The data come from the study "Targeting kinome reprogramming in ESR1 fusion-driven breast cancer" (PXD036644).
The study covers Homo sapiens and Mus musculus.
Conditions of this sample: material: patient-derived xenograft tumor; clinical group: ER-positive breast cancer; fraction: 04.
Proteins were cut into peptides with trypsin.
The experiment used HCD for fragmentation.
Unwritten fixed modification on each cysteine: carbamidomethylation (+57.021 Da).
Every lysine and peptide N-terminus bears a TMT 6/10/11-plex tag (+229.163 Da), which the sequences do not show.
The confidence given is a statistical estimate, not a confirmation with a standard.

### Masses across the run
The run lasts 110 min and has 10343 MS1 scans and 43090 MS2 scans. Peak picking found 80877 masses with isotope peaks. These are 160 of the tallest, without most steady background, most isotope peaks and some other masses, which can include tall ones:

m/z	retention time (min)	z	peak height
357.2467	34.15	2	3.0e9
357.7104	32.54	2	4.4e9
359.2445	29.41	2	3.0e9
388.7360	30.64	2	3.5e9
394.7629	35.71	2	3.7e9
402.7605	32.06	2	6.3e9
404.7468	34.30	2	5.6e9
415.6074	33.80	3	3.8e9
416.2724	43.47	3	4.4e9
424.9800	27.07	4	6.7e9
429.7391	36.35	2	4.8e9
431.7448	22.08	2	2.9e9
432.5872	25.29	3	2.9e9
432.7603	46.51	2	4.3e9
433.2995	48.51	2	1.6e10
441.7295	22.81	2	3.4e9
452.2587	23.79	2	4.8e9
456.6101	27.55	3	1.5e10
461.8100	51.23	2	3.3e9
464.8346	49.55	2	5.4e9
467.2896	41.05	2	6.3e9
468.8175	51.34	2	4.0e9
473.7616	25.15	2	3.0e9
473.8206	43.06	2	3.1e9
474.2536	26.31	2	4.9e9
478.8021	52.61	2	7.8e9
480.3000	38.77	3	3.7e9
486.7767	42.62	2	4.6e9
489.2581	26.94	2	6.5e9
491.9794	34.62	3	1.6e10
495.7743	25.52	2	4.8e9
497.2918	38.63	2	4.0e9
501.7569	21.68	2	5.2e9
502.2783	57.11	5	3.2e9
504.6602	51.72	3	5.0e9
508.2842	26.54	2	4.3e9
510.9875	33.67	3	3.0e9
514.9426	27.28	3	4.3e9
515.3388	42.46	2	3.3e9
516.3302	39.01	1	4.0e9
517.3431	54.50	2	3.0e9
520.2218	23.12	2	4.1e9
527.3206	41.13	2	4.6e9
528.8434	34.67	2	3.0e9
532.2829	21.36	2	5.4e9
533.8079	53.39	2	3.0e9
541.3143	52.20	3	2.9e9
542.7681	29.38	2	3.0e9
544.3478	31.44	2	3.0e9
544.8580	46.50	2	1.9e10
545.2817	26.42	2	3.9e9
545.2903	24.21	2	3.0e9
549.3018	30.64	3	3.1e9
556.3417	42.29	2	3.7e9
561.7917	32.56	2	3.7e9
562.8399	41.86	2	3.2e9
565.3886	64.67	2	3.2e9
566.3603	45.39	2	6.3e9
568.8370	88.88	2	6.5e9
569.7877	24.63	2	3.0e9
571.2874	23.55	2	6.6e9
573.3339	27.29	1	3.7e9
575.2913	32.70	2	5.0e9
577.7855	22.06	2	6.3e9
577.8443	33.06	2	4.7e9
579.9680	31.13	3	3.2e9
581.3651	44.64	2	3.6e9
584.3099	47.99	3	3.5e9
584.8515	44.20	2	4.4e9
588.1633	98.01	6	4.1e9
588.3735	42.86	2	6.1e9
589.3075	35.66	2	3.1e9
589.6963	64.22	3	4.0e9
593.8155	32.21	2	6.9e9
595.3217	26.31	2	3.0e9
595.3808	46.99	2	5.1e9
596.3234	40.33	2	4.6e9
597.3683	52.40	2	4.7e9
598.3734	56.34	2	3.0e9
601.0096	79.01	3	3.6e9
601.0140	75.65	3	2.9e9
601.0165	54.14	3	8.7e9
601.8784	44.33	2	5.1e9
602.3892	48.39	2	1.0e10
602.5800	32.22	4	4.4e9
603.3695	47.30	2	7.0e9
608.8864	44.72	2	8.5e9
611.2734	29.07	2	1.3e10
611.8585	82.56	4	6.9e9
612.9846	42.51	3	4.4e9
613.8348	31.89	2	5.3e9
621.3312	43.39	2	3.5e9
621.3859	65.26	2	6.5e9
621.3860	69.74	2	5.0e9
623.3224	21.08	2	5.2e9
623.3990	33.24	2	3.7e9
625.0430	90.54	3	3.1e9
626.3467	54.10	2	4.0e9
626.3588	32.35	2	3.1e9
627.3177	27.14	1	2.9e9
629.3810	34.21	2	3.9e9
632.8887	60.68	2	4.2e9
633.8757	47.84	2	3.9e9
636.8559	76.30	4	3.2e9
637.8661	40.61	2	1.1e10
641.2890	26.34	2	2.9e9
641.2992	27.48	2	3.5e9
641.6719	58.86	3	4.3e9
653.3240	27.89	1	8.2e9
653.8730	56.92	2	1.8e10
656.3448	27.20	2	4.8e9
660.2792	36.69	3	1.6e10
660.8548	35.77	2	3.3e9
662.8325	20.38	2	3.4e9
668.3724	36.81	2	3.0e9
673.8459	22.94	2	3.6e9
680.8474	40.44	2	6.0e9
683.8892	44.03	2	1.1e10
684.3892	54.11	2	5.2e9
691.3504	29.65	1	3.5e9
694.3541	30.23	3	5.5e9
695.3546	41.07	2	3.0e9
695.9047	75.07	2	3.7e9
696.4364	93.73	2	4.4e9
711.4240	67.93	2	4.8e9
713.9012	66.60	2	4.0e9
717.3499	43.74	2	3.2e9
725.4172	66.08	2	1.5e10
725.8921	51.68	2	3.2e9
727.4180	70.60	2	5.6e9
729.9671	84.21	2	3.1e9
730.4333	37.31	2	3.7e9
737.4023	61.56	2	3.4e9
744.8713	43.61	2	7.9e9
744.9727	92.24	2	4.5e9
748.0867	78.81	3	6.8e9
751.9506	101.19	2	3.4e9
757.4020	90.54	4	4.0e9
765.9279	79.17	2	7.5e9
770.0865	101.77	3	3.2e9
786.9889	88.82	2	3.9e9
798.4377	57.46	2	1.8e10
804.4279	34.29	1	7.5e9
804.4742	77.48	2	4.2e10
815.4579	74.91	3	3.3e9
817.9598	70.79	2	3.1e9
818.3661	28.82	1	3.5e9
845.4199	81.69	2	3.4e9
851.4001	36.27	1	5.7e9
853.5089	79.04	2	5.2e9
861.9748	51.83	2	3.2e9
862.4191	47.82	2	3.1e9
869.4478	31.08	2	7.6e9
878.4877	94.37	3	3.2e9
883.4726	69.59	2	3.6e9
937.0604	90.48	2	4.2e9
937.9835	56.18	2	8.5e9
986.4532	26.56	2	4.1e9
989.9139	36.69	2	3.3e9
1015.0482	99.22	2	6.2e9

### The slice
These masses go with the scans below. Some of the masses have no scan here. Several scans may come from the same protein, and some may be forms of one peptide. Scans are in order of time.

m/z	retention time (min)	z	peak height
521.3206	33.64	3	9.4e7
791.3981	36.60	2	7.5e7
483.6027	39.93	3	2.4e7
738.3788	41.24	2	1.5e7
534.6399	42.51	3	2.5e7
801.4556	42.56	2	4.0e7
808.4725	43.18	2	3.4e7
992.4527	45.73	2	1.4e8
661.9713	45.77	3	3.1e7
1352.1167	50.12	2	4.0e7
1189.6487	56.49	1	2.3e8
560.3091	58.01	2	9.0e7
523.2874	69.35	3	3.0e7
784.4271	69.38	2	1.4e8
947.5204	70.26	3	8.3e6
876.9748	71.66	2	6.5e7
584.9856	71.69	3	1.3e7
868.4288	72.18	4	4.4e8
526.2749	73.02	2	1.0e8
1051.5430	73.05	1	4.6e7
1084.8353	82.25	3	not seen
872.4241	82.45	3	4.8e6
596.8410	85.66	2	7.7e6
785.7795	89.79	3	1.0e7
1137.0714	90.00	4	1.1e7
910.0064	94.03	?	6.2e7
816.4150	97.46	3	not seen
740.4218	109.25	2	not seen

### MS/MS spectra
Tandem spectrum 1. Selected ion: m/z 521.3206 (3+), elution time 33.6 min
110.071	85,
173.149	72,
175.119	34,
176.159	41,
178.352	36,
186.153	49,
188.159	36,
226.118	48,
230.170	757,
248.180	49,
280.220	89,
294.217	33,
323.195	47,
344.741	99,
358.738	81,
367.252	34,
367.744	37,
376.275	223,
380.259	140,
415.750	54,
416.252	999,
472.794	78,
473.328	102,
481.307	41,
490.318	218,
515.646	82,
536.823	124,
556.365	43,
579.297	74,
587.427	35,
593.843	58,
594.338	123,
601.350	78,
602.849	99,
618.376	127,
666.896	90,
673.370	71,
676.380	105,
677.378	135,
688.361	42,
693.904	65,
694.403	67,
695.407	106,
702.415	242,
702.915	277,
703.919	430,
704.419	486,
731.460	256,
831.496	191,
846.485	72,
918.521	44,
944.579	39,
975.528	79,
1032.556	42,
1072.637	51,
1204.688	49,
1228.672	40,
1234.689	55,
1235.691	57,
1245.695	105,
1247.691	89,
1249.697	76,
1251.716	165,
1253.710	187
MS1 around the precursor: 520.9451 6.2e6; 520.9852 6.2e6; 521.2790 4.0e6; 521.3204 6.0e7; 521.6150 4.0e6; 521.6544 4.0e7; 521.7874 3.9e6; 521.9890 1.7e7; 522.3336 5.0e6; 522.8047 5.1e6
Assignment: KEDLQNK (firm)
Protein: Afamin (Afm, O89020, Mus musculus)
What each peak is:
  230.170 cleaved tag
  294.217 b1++
  358.738 b2++
  376.275 y1
  416.252 b3++
  472.794 b4++
  490.318 y2
  515.646 precursor-NH3+++
  536.823 b5++
  587.427 b1
  593.843 b6++
  601.350 y3-NH3
  618.376 y3
  731.460 y4
  831.496 b3
  846.485 y5
  944.579 b4
  975.528 y6
  1072.637 b5

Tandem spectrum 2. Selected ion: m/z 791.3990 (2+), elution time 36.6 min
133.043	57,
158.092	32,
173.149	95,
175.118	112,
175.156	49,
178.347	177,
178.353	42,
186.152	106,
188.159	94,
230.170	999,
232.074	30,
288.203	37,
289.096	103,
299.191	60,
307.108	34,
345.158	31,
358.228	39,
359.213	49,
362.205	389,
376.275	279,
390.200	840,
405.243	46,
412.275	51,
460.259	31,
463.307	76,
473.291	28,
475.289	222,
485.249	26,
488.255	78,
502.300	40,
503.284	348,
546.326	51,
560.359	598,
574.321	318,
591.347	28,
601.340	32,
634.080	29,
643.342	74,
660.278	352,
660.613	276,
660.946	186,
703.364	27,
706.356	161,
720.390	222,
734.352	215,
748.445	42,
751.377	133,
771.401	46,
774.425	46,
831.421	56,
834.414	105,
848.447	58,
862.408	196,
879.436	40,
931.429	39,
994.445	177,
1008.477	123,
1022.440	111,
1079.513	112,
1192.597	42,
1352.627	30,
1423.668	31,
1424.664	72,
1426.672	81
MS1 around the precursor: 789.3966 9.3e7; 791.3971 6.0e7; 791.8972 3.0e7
Assignment: CIACQCPSK (firm)
Protein: E3 SUMO-protein ligase RanBP2 (RANBP2, P49792, Homo sapiens)
What each peak is:
  133.043 imm(C(cam))
  230.170 cleaved tag
  232.074 internal AC
  289.096 internal CQ
  345.158 internal IAC
  362.205 a1
  376.275 y1
  390.200 b1
  463.307 y2
  475.289 a2
  503.284 b2
  546.326 a3
  560.359 y3
  574.321 b3
  703.364 y4-NH3
  706.356 a4
  720.390 y4
  734.352 b4
  831.421 y5-NH3
  834.414 a5
  848.447 y5
  862.408 b5
  994.445 a6
  1008.477 y6
  1022.440 b6
  1079.513 y7
  1192.597 y8

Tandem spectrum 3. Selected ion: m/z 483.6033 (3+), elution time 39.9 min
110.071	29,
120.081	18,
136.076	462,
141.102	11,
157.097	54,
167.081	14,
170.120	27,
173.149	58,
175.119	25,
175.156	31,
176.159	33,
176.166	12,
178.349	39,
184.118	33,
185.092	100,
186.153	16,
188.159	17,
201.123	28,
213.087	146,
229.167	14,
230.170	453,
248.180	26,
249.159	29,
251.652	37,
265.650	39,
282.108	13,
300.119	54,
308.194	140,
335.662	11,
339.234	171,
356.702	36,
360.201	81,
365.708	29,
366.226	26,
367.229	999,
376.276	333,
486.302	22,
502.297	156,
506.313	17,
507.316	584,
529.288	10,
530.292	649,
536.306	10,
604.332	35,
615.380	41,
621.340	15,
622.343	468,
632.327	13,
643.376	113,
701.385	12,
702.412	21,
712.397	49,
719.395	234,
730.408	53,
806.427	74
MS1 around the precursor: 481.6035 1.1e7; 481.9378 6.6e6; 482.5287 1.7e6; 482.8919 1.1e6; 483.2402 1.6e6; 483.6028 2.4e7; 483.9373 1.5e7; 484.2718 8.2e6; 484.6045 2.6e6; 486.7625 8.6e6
Assignment: HYISPDMK (firm)
Protein: E3 SUMO-protein ligase RanBP2 (RANBP2, P49792, Homo sapiens)
What each peak is:
  110.071 imm(H)
  136.076 imm(Y)
  157.097 internal SP-CO
  167.081 internal SP-H2O
  184.118 b1++
  185.092 internal SP
  201.123 internal IS
  213.087 internal PD
  230.170 cleaved tag
  265.650 b2++
  282.108 internal SPD-H2O
  300.119 internal SPD
  339.234 a1
  356.702 b4-H2O++
  360.201 y4++
  365.708 b4++
  367.229 b1
  376.276 y1
  502.297 a2
  507.316 y2
  530.292 b2
  604.332 y3-H2O
  615.380 a3
  622.343 y3
  643.376 b3
  701.385 y4-H2O
  702.412 a4
  712.397 b4-H2O
  719.395 y4
  730.408 b4
  806.427 y5

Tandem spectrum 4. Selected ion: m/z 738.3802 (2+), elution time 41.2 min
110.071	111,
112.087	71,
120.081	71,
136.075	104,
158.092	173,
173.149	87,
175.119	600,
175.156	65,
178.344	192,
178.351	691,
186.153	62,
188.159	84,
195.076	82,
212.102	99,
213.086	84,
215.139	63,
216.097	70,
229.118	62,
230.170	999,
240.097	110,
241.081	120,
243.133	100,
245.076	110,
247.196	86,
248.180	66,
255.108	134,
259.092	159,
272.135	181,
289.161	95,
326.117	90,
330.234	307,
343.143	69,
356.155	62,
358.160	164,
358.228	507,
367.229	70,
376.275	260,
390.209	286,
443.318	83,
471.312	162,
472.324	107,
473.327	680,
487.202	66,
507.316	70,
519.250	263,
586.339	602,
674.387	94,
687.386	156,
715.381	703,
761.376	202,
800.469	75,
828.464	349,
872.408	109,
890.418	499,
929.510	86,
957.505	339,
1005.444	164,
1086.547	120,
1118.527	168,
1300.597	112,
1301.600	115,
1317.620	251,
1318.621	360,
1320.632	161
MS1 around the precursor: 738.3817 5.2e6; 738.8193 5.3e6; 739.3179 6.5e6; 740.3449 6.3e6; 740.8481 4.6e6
Assignment: QIDELEETNR (firm)
Protein: Filamin A-interacting protein 1-like (FILIP1L, Q4L180, Homo sapiens)
What each peak is:
  112.087 imm(R-NH3)
  158.092 y1-NH3
  175.119 y1
  215.139 internal EL-CO
  216.097 internal TN
  229.118 internal ID
  230.170 cleaved tag
  241.081 internal EE-H2O
  243.133 internal EL
  245.076 internal DE
  259.092 internal EE
  272.135 y2-NH3
  289.161 y2
  330.234 a1
  358.160 internal IDE
  358.228 b1
  390.209 y3
  443.318 a2
  471.312 b2
  487.202 internal DELE
  519.250 y4
  586.339 b3
  687.386 a4
  715.381 b4
  761.376 y6
  800.469 a5
  828.464 b5
  872.408 y7-H2O
  890.418 y7
  929.510 a6
  957.505 b6
  1005.444 y8
  1086.547 b7
  1118.527 y9

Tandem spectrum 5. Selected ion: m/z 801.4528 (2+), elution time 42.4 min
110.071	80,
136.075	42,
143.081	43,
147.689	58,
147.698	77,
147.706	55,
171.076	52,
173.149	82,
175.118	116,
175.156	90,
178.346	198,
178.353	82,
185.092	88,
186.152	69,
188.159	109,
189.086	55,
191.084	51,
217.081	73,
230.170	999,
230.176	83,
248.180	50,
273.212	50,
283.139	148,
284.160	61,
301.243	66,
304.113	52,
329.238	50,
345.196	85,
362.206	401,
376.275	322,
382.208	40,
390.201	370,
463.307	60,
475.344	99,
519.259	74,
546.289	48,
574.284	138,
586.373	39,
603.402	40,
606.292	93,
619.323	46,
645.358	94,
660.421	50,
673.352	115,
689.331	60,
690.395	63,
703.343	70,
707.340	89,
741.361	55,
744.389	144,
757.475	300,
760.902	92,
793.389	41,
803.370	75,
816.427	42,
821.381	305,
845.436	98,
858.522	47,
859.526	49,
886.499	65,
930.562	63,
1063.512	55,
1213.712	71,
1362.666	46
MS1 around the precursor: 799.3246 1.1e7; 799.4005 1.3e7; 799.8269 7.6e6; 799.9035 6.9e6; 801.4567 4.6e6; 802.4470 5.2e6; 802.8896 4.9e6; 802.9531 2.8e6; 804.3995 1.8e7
Assignment: CPSVATPGQVK (firm)
Protein: E3 ubiquitin-protein ligase RNF14 (RNF14, Q9UBS8, Homo sapiens)
What each peak is:
  230.170 cleaved tag
  283.139 internal PGQ
  284.160 internal PSV
  362.206 a1
  376.275 y1
  382.208 internal PGQV
  390.201 b1
  475.344 y2
  546.289 a3
  574.284 b3
  586.373 y3-NH3
  603.402 y3
  645.358 a4
  660.421 y4
  673.352 b4
  744.389 b5
  757.475 y5
  845.436 b6
  858.522 y6
  859.526 y6 isotope

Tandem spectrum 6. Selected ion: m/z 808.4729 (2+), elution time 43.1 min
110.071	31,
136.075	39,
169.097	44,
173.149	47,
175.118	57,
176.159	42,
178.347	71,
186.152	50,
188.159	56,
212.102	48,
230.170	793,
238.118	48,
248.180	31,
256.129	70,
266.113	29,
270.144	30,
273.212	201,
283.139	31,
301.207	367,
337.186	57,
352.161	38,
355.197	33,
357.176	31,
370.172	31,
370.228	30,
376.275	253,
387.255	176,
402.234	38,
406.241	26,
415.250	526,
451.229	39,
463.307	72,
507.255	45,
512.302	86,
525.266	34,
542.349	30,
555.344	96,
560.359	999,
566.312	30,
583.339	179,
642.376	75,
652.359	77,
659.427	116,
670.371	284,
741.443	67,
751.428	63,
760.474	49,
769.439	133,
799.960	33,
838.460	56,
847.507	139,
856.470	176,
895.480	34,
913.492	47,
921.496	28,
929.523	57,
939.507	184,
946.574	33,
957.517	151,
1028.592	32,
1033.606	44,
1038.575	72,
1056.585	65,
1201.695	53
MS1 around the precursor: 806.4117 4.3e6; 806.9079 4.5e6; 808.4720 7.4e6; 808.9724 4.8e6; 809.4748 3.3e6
Assignment: ANPASVSTVPSK (firm)
Protein: Mitochondrial antiviral-signaling protein (MAVS, Q7Z434, Homo sapiens)
What each peak is:
  169.097 internal PA
  212.102 internal NP
  230.170 cleaved tag
  238.118 internal PAS-H2O
  256.129 internal PAS
  273.212 a1
  283.139 internal NPA
  301.207 b1
  355.197 internal PASV
  370.172 internal NPAS
  376.275 y1
  387.255 a2
  415.250 b2
  463.307 y2
  512.302 b3
  542.349 y3-H2O
  555.344 a4
  560.359 y3
  566.312 b4-NH3
  583.339 b4
  642.376 a5
  652.359 b5-H2O
  659.427 y4
  670.371 b5
  741.443 a6
  751.428 b6-H2O
  760.474 y5
  769.439 b6
  799.960 precursor-NH3++
  838.460 b7-H2O
  847.507 y6
  856.470 b7
  929.523 a8
  939.507 b8-H2O
  946.574 y7
  957.517 b8
  1028.592 a9
  1033.606 y8
  1038.575 b9-H2O
  1056.585 b9
  1201.695 y10

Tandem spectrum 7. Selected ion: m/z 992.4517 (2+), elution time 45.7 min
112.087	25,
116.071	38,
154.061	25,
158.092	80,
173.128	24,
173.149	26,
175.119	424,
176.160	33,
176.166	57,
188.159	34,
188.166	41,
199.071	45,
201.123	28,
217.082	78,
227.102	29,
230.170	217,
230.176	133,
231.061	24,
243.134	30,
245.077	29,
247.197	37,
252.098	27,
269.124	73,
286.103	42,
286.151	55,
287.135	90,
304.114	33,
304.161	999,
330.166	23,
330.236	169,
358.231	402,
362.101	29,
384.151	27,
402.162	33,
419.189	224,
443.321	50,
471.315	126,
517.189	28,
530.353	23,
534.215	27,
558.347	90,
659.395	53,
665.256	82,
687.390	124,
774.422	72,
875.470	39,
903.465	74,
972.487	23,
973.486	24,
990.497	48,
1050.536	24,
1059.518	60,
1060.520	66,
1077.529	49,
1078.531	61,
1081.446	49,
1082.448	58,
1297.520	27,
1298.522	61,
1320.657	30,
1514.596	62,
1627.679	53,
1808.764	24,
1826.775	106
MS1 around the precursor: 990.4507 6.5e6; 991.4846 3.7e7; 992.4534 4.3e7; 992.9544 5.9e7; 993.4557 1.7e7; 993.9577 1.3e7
Assignment: QLSESESSLEMDDER (firm)
Protein: Coiled-coil domain-containing protein 6 (CCDC6, Q16204, Homo sapiens)
What each peak is:
  112.087 imm(R-NH3)
  158.092 y1-NH3
  173.128 internal LS-CO
  175.119 y1
  199.071 internal SE-H2O
  201.123 internal LS
  217.082 internal SE
  230.170 cleaved tag
  231.061 internal DD
  243.134 internal LE
  245.077 internal DE
  286.103 internal SES-H2O
  286.151 y2-H2O
  287.135 y2-NH3
  304.114 internal SES
  304.161 y2
  330.166 internal LSE
  330.236 a1
  358.231 b1
  362.101 internal MDD
  402.162 y3-NH3
  419.189 y3
  443.321 a2
  471.315 b2
  517.189 y4-NH3
  530.353 a3
  534.215 y4
  558.347 b3
  659.395 a4
  665.256 y5
  687.390 b4
  774.422 b5
  875.470 a6
  903.465 b6
  972.487 b7-H2O
  973.486 b7-H2O isotope
  990.497 b7
  1059.518 b8-H2O
  1060.520 b8-H2O isotope
  1077.529 b8
  1078.531 b8 isotope
  1081.446 y9
  1082.448 y9 isotope
  1297.520 y11

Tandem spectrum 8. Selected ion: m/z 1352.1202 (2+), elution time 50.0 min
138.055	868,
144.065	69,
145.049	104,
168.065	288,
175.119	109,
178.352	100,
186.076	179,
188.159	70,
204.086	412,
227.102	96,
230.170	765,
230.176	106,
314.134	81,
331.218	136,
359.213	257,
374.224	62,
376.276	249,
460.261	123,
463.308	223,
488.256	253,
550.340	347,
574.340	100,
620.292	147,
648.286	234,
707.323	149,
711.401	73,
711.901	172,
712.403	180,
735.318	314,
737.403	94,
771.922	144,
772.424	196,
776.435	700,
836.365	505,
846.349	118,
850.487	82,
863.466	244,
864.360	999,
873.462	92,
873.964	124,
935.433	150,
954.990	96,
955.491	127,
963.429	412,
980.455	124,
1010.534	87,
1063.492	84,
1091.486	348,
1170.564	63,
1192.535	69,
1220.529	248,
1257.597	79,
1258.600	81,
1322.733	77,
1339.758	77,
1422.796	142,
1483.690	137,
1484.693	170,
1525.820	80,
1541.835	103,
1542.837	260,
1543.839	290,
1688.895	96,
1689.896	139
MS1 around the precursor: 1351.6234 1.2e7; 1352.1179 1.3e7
Assignment: EECSEVQEPESCFSPESSK (good)
Protein: Afamin (Afm, O89020, Mus musculus)
What each peak is:
  227.102 internal EP
  230.170 cleaved tag
  314.134 internal PES
  331.218 a1
  359.213 b1
  376.276 y1
  460.261 a2
  463.308 y2
  488.256 b2
  550.340 y3
  620.292 a3
  648.286 b3
  707.323 a4
  735.318 b4
  776.435 y5
  836.365 a5
  846.349 b5-H2O
  863.466 y6
  864.360 b5
  935.433 a6
  963.429 b6
  1010.534 y7
  1063.492 a7
  1091.486 b7
  1170.564 y8
  1192.535 a8
  1220.529 b8
  1257.597 y9
  1258.600 y9 isotope
  1483.690 y11
  1484.693 y11 isotope

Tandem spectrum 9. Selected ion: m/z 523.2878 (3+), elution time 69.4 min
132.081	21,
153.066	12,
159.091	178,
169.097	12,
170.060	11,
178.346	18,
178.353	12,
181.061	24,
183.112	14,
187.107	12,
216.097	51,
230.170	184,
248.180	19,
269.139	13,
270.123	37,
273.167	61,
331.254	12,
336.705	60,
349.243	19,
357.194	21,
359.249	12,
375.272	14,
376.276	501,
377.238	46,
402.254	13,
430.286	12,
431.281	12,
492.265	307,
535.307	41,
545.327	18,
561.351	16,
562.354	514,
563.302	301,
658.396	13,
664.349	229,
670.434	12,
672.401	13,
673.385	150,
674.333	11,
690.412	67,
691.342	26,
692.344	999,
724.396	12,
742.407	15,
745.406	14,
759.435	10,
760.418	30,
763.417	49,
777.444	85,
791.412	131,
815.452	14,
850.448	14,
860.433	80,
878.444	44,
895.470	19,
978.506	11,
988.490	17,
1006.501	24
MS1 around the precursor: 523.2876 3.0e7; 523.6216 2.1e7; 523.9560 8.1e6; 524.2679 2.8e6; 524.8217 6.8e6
Assignment: FDAEVSQWK (firm)
Protein: E3 SUMO-protein ligase RanBP2 (RANBP2, P49792, Homo sapiens) (or a close relative)
What each peak is:
  159.091 imm(W)
  169.097 internal VS-H2O
  187.107 internal VS
  216.097 internal SQ
  230.170 cleaved tag
  273.167 y2-NH3++
  349.243 a1
  359.249 y1-NH3
  376.276 y1
  377.238 b1
  492.265 b2
  535.307 a3
  545.327 y2-NH3
  562.354 y2
  563.302 b3
  664.349 a4
  672.401 y3-H2O
  673.385 y3-NH3
  674.333 b4-H2O
  690.412 y3
  692.344 b4
  759.435 y4-H2O
  760.418 y4-NH3
  763.417 a5
  777.444 y4
  791.412 b5
  850.448 a6
  860.433 b6-H2O
  878.444 b6
  978.506 a7
  988.490 b7-H2O
  1006.501 b7

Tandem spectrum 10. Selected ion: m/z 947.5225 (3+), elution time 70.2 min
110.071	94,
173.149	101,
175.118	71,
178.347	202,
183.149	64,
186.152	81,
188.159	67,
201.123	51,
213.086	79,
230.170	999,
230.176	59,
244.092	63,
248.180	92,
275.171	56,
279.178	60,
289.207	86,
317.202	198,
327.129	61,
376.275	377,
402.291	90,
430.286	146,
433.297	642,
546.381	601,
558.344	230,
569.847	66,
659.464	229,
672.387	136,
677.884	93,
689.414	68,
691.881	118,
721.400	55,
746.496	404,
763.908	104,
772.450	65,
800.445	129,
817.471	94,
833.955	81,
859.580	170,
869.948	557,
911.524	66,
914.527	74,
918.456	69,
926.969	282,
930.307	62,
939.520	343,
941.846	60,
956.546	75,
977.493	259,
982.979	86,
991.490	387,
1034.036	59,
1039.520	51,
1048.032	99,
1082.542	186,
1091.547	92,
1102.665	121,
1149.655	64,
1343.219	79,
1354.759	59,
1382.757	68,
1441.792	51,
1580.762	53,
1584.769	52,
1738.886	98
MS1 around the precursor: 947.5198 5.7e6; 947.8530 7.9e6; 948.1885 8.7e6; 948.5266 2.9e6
Assignment: SLQNQRPLSESGPDNELSILGK (firm)
Protein: E3 ubiquitin-protein ligase RNF135 (RNF135, Q8IUD6, Homo sapiens)
What each peak is:
  201.123 internal LS
  213.086 internal PD
  230.170 cleaved tag
  244.092 internal NE
  289.207 a1
  317.202 b1
  327.129 internal PDN
  376.275 y1
  402.291 a2
  430.286 b2
  433.297 y2
  546.381 y3
  558.344 b3
  659.464 y4
  672.387 b4
  691.881 b10++
  746.496 y5
  763.908 b12++
  772.450 a5
  800.445 b5
  859.580 y6
  869.948 b14++
  918.456 b15-NH3++
  926.969 b15++
  939.520 b6-NH3
  941.846 precursor-NH3+++
  956.546 b6
  982.979 b16-NH3++
  991.490 b16++
  1039.520 b17-NH3++
  1048.032 b17++
  1082.542 b18-H2O++
  1091.547 b18++
  1102.665 y8
  1149.655 b8-NH3
  1354.759 a10
  1382.757 b10
  1738.886 b14

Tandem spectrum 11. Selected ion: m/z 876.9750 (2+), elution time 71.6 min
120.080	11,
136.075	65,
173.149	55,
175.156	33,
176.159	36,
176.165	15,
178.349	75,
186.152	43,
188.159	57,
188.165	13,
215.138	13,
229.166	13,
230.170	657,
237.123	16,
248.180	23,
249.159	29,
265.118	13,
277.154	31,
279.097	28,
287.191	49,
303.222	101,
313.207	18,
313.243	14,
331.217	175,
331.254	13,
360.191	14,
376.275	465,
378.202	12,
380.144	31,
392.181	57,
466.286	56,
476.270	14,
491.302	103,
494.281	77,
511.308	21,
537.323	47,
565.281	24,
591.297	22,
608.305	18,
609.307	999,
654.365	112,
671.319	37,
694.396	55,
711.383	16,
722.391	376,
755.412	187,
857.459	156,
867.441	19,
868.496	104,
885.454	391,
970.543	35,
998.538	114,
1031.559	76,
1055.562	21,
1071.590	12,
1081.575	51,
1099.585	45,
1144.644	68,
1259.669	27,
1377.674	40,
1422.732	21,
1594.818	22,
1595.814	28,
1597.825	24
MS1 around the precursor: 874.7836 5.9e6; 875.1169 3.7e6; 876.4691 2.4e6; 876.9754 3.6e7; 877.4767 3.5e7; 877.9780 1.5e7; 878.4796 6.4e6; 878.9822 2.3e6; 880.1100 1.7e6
Assignment: TYDLYITYDK (firm)
Protein: Ubiquitin-like-conjugating enzyme ATG3 (ATG3, Q9NT62, Homo sapiens)
What each peak is:
  136.075 imm(Y)
  215.138 internal IT
  230.170 cleaved tag
  237.123 internal TY-CO
  249.159 internal LY-CO
  265.118 internal TY
  277.154 internal LY
  279.097 internal YD
  303.222 a1
  331.217 b1
  360.191 internal YIT-H2O
  376.275 y1
  378.202 internal YIT
  380.144 internal TYD
  392.181 internal YDL
  466.286 a2
  476.270 b2-H2O
  491.302 y2
  494.281 b2
  591.297 b3-H2O
  609.307 b3
  654.365 y3
  694.396 a4
  722.391 b4
  755.412 y4
  857.459 a5
  867.441 b5-H2O
  868.496 y5
  885.454 b5
  970.543 a6
  998.538 b6
  1031.559 y6
  1071.590 a7
  1081.575 b7-H2O
  1099.585 b7
  1144.644 y7
  1259.669 y8
  1377.674 b9
  1422.732 y9

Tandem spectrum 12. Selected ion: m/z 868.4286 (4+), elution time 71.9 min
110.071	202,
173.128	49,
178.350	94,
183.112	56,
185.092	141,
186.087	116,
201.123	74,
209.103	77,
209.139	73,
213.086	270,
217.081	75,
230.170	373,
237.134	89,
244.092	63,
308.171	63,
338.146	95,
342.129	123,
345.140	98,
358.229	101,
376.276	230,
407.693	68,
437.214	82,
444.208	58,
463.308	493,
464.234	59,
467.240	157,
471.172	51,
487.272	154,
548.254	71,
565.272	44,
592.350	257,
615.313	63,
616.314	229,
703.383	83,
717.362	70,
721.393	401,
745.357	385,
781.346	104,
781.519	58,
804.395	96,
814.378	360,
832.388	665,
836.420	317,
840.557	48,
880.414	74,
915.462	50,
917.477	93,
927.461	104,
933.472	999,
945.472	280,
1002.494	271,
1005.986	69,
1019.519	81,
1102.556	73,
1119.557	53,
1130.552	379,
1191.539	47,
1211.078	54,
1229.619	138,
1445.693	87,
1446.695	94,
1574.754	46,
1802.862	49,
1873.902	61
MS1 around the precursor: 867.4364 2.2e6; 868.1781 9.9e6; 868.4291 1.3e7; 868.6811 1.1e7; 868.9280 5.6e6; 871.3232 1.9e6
Assignment: unknown

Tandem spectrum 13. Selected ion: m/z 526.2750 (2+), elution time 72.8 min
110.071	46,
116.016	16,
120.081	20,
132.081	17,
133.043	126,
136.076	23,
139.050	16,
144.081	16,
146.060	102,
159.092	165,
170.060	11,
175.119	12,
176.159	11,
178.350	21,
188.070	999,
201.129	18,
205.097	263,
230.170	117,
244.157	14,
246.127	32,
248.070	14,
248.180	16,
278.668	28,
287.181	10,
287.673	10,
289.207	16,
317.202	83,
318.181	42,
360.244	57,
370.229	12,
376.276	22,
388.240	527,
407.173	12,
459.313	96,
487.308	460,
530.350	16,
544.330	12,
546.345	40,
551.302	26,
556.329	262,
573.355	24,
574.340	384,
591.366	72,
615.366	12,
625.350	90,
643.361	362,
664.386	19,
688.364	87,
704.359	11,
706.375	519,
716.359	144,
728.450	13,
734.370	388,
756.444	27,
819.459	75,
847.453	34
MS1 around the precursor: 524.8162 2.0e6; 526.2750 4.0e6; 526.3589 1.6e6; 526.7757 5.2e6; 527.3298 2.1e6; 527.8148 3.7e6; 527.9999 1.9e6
Assignment: SAVSCLW (firm)
Protein: Hemoglobin subunit beta-2 (Hbb-b2, P02089, Mus musculus) (or a close relative)
What each peak is:
  133.043 imm(C(cam))
  159.092 imm(W)
  205.097 y1
  230.170 cleaved tag
  248.070 internal SC
  289.207 a1
  317.202 b1
  318.181 y2
  360.244 a2
  370.229 b2-H2O
  388.240 b2
  459.313 a3
  487.308 b3
  546.345 a4
  556.329 b4-H2O
  574.340 b4
  706.375 a5
  716.359 b5-H2O
  734.370 b5
  819.459 a6
  847.453 b6

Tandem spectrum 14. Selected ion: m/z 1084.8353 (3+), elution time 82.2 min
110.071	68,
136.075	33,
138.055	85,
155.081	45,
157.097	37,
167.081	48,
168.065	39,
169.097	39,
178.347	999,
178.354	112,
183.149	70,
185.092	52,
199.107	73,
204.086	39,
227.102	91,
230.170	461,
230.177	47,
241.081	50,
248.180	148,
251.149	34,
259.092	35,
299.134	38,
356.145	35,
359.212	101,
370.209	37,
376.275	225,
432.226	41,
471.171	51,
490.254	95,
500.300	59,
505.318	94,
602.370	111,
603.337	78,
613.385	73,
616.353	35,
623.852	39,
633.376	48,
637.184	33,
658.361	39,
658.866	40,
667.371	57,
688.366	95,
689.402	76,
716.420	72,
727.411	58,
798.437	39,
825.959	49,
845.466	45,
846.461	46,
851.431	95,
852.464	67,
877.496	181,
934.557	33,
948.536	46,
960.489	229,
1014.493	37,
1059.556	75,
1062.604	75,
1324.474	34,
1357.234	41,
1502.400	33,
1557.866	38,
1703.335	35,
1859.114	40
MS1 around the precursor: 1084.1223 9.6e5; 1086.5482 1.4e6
Assignment: EMLLEDVGSEEEPEEDDEAPFQEK (firm)
Protein: Nuclear ubiquitous casein and cyclin-dependent kinase substrate 1 (Nucks1, Q80XU3, Mus musculus)
What each peak is:
  230.170 cleaved tag
  356.145 internal EEP
  359.212 b1
  376.275 y1
  471.171 internal PEED
  490.254 b2
  505.318 y2
  603.337 b3
  616.353 y3-NH3
  633.376 y3
  716.420 b4
  845.466 b5
  877.496 y5
  948.536 y6
  960.489 b6
  1059.556 b7

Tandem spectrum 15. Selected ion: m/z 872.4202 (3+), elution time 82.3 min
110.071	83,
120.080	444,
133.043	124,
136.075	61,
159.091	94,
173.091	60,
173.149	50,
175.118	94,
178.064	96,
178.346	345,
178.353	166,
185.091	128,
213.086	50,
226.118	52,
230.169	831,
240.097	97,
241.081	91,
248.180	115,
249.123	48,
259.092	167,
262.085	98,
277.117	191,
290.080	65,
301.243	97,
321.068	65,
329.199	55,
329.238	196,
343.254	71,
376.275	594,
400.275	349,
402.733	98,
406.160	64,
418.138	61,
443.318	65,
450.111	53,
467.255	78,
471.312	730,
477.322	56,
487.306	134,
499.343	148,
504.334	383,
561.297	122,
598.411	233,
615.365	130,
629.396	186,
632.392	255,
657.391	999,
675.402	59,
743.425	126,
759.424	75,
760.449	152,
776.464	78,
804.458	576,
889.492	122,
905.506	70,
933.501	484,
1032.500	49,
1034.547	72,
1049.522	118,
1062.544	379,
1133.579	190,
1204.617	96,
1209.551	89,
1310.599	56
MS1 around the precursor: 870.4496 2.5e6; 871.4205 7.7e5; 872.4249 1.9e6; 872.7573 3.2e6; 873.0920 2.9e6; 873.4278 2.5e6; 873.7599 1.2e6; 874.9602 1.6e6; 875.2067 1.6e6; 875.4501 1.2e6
Assignment: VAAWFEEAATTCCEQQQK (firm)
Protein: Afamin (Afm, O89020, Mus musculus)
What each peak is:
  120.080 imm(F)
  133.043 imm(C(cam))
  159.091 imm(W)
  173.091 internal AT
  230.169 cleaved tag
  241.081 internal EE-H2O
  249.123 internal FE-CO
  259.092 internal EE
  262.085 internal TC
  277.117 internal FE
  290.080 internal CE
  301.243 a1
  321.068 internal CC
  329.238 b1
  376.275 y1
  400.275 b2
  406.160 internal FEE
  418.138 internal CEQ
  443.318 a3
  450.111 internal CCE
  471.312 b3
  487.306 y2-NH3
  504.334 y2
  615.365 y3-NH3
  629.396 a4
  632.392 y3
  657.391 b4
  743.425 y4-NH3
  760.449 y4
  776.464 a5
  804.458 b5
  889.492 y5
  905.506 a6
  933.501 b6
  1032.500 y6-NH3
  1034.547 a7
  1049.522 y6
  1062.544 b7
  1133.579 b8
  1204.617 b9
  1209.551 y7
  1310.599 y8

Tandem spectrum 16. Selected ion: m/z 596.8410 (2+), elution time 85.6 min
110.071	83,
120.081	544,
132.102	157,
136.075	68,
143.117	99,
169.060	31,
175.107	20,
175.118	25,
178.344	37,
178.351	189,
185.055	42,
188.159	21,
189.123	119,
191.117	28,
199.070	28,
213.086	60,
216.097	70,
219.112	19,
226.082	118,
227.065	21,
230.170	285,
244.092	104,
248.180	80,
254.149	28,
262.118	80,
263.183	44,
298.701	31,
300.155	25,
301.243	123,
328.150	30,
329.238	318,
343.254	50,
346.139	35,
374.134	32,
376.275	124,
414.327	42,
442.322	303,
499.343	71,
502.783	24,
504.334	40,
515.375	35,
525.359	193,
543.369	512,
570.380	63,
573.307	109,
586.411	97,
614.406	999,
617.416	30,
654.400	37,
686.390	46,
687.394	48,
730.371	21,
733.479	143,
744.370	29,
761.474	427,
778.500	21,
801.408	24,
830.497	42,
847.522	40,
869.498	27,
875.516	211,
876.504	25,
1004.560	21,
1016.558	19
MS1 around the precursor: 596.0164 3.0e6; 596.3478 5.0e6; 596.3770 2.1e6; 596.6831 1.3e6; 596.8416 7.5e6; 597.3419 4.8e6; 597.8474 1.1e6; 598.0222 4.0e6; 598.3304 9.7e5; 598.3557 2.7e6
Assignment: VITAFNEGL (firm)
Protein: Hemoglobin subunit beta-2 (Hbb-b2, P02089, Mus musculus) (or a close relative)
What each peak is:
  120.081 imm(F)
  132.102 y1
  189.123 y2
  191.117 internal AF-CO
  216.097 internal NE-CO
  219.112 internal AF
  226.082 internal NE-H2O
  230.170 cleaved tag
  244.092 internal NE
  262.118 internal FN
  300.155 y3-H2O
  301.243 a1
  329.238 b1
  414.327 a2
  442.322 b2
  515.375 a3
  525.359 b3-H2O
  543.369 b3
  586.411 a4
  614.406 b4
  733.479 a5
  761.474 b5
  847.522 a6
  875.516 b6
  1004.560 b7

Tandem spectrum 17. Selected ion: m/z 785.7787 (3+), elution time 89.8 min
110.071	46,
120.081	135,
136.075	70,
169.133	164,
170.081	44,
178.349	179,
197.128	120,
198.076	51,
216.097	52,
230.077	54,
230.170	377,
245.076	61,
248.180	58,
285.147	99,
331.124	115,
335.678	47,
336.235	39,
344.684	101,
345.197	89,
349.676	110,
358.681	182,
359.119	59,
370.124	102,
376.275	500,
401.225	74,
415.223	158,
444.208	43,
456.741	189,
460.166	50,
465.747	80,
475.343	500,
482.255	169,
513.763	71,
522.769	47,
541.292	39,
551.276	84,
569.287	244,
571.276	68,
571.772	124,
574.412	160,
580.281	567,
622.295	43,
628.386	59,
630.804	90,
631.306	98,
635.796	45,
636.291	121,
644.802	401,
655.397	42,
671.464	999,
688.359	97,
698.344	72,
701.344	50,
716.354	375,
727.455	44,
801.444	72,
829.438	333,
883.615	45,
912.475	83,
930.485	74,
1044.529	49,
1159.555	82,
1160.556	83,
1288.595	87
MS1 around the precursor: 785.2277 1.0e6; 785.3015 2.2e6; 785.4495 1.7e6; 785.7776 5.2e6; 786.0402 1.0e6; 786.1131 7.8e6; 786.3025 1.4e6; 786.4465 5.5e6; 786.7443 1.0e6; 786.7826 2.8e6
Assignment: DHSFLTNDELAVLPVVK (firm)
Protein: Tyrosine-protein phosphatase non-receptor type 13 (PTPN13, Q12923, Homo sapiens)
What each peak is:
  110.071 imm(H)
  120.081 imm(F)
  169.133 internal PV-CO
  197.128 internal PV
  216.097 internal TN
  230.077 internal ND
  230.170 cleaved tag
  245.076 internal DE
  285.147 b3++
  331.124 internal TND
  336.235 y4++
  345.197 b1
  349.676 b4-H2O++
  358.681 b4++
  359.119 internal NDE
  376.275 y1
  415.223 b5++
  444.208 internal LTND
  456.741 b6-H2O++
  460.166 internal TNDE
  465.747 b6++
  475.343 y2
  482.255 b2
  513.763 b7-H2O++
  522.769 b7++
  541.292 a3
  551.276 b3-H2O
  569.287 b3
  571.276 b8-H2O++
  571.772 b8-NH3++
  574.412 y3
  580.281 b8++
  635.796 b9-H2O++
  636.291 b9-NH3++
  644.802 b9++
  671.464 y4
  688.359 a4
  698.344 b4-H2O
  701.344 b10++
  716.354 b4
  801.444 a5
  829.438 b5
  883.615 y6
  912.475 b6-H2O
  930.485 b6
  1044.529 b7
  1159.555 b8
  1160.556 b8 isotope
  1288.595 b9

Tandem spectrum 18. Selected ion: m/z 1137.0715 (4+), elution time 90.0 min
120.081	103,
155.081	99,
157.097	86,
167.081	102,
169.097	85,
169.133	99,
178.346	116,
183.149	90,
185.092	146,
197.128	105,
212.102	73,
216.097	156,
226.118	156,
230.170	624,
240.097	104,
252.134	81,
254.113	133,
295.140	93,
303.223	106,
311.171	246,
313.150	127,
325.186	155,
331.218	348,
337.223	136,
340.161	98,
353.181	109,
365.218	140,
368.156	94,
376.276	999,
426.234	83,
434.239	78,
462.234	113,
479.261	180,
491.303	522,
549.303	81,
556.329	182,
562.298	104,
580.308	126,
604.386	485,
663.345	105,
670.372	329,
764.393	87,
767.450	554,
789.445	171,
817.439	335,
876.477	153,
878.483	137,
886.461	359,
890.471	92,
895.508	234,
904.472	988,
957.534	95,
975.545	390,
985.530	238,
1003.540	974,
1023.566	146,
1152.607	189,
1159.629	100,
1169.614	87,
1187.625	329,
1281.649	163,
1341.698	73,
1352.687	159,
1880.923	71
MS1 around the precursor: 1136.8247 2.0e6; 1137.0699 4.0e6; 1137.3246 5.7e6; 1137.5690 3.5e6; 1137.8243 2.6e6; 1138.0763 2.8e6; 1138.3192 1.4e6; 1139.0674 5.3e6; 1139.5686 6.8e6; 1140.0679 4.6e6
Assignment: TPQNFSVPSPGPLNTPVNPSSVMSPAGSSQAEEQQYLDK via the M+1 peak (fair)
Protein: Mediator of RNA polymerase II transcription subunit 15 (MED15, Q96RN5, Homo sapiens), if the peptide is right
What each peak is:
  120.081 imm(F)
  155.081 internal PG
  157.097 internal PS-CO
  167.081 internal PS-H2O
  169.097 internal PA
  169.133 internal VP-CO
  185.092 internal PS
  197.128 internal VP
  212.102 internal NP
  216.097 internal NT
  226.118 internal PQ
  230.170 cleaved tag
  252.134 internal PGP
  295.140 internal NTP-H2O
  303.223 a1
  311.171 internal PVN
  313.150 internal NTP
  325.186 internal PLN
  331.218 b1
  340.161 internal PQN
  365.218 internal PGPL
  376.276 y1
  426.234 internal PLNT
  479.261 internal PGPLN
  491.303 y2
  549.303 internal PSPGPL
  556.329 b3
  580.308 internal PGPLNT
  604.386 y3
  670.372 b4
  767.450 y4
  789.445 a5
  817.439 b5
  876.477 a6
  878.483 y5-NH3
  886.461 b6-H2O
  895.508 y5
  904.472 b6
  975.545 a7
  985.530 b7-H2O
  1003.540 b7
  1023.566 y6
  1152.607 y7
  1159.629 a9
  1169.614 b9-H2O
  1187.625 b9
  1281.649 y8
  1341.698 b11
  1352.687 y9

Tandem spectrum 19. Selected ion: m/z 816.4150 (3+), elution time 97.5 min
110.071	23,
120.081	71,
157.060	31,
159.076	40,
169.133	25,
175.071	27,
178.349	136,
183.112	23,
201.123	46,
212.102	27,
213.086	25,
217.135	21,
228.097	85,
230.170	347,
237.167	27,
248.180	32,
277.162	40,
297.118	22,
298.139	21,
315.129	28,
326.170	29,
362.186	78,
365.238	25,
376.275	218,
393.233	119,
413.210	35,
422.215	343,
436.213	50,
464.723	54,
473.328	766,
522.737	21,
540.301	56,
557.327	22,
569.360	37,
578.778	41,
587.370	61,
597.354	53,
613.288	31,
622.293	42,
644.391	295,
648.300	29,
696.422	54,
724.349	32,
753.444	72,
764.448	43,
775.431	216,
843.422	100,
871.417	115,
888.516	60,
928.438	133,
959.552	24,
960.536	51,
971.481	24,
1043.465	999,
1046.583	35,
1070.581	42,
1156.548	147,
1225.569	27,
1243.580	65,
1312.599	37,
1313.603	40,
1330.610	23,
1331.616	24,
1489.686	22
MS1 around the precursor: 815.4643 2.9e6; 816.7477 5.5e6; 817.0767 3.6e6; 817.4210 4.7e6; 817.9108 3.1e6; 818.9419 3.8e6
Assignment: YFD(-h2o)SFGDLSSASAIMGNPK (fair) or YFDS(-h2o)FGDLSSASAIMGNPK (speculative)
Protein: Hemoglobin subunit beta-2 (Hbb-b2, P02089, Mus musculus) (or a close relative)
What each peak is for the first candidate:
  120.081 imm(F)
  157.060 internal SS-H2O
  159.076 internal SA
  175.071 internal SS
  183.112 internal LS-H2O
  201.123 internal LS
  212.102 internal NP
  230.170 cleaved tag
  237.167 y2++
  365.238 a1
  376.275 y1
  393.233 b1
  473.328 y2
  540.301 b2
  569.360 y3-H2O
  587.370 y3
  644.391 y4
  724.349 b4
  775.431 y5
  843.422 a5
  871.417 b5
  888.516 y6
  928.438 b6
  959.552 y7
  1043.465 b7
  1046.583 y8
  1156.548 b8
  1225.569 b9-H2O
  1243.580 b9
  1312.599 b10-H2O
  1313.603 b10-H2O isotope
  1330.610 b10
  1331.616 b10 isotope

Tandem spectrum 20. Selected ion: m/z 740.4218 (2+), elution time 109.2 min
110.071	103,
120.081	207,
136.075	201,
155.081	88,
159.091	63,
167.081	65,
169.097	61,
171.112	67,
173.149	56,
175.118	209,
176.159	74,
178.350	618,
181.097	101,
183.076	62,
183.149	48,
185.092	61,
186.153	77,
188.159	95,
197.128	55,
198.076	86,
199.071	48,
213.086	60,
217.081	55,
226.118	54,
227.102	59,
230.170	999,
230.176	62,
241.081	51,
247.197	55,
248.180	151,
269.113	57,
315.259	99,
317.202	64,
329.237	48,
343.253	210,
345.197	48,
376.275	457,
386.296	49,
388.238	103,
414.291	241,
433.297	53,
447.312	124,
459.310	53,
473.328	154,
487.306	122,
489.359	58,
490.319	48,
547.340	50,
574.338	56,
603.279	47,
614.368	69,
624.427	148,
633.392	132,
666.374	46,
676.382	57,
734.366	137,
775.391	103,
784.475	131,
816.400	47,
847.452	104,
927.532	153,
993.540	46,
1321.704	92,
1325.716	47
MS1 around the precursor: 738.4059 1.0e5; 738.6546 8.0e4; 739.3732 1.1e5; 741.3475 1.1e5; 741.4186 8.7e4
Relative to scan 13, the neutral mass is about 428.29 Da heavier. The peaks in common include that scan's b1, b2, b3, b4, b5 and b6. Moved by the same mass: that scan's y1 to 633.392 (y3 here).
Assignment: SAVSCLWAK (firm)
Protein: Hemoglobin subunit beta-2 (Hbb-b2, P02089, Mus musculus) (or a close relative)
What each peak is:
  159.091 imm(W)
  230.170 cleaved tag
  317.202 b1
  376.275 y1
  388.238 b2
  447.312 y2
  459.310 a3
  487.306 b3
  574.338 b4
  633.392 y3
  734.366 b5
  847.452 b6
  993.540 y6

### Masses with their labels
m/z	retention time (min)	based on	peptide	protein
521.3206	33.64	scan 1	KEDLQNK	Afm
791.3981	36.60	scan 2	CIACQCPSK	RANBP2
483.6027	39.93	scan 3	HYISPDMK	RANBP2
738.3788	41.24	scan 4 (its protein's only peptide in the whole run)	QIDELEETNR	FILIP1L (rests on one peptide)
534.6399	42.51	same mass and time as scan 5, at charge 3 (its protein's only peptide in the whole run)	CPSVATPGQVK	RNF14 (rests on one peptide)
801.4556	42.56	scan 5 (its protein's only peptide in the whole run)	CPSVATPGQVK	RNF14 (rests on one peptide)
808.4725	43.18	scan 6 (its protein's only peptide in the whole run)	ANPASVSTVPSK	MAVS (rests on one peptide)
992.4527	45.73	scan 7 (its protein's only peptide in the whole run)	QLSESESSLEMDDER	CCDC6 (rests on one peptide)
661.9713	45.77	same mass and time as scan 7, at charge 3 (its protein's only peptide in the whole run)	QLSESESSLEMDDER	CCDC6 (rests on one peptide)
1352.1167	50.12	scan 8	EECSEVQEPESCFSPESSK	Afm
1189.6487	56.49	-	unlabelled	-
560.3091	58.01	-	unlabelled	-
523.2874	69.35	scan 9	FDAEVSQWK	RANBP2 (or a close relative)
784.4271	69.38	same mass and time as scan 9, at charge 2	FDAEVSQWK	RANBP2 (or a close relative)
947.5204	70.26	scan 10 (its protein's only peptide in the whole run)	SLQNQRPLSESGPDNELSILGK	RNF135 (rests on one peptide)
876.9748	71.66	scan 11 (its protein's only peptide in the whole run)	TYDLYITYDK	ATG3 (rests on one peptide)
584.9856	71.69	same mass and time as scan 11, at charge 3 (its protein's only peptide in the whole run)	TYDLYITYDK	ATG3 (rests on one peptide)
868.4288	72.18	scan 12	unlabelled	-
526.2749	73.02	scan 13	SAVSCLW	Hbb-b2 (or a close relative)
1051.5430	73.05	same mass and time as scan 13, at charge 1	SAVSCLW	Hbb-b2 (or a close relative)
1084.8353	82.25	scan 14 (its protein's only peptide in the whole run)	EMLLEDVGSEEEPEEDDEAPFQEK	Nucks1 (rests on one peptide)
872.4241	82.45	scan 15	VAAWFEEAATTCCEQQQK	Afm
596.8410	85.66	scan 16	VITAFNEGL	Hbb-b2 (or a close relative)
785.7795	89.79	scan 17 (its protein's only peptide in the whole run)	DHSFLTNDELAVLPVVK	PTPN13 (rests on one peptide)
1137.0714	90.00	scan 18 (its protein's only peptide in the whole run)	TPQNFSVPSPGPLNTPVNPSSVMSPAGSSQAEEQQYLDK via the M+1 peak (uncertain)	MED15, if the peptide is right (rests on one peptide)
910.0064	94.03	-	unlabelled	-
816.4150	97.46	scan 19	YFD(-h2o)SFGDLSSASAIMGNPK (site uncertain)	Hbb-b2 (or a close relative)
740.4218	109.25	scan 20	SAVSCLWAK	Hbb-b2 (or a close relative)

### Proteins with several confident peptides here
- Scans 1, 8 and 15: 3 peptides of Afamin (Afm, O89020, Mus musculus). These scans cover residues 181-198, 540-546 and 578-596 of its 608 residues.
- Scans 2, 3 and 9: 3 peptides of E3 SUMO-protein ligase RanBP2 (RANBP2, P49792, Homo sapiens). These scans cover residues 1246-1253, 1744-1752 and 2045-2053 of its 3224 residues. 1 of the peptides could also come from a close relative.
- Scans 13, 16, 19 and 20: 4 peptides of Hemoglobin subunit beta-2 (Hbb-b2, P02089, Mus musculus). These scans cover residues 10-18, 42-60 and 68-76 of its 147 residues.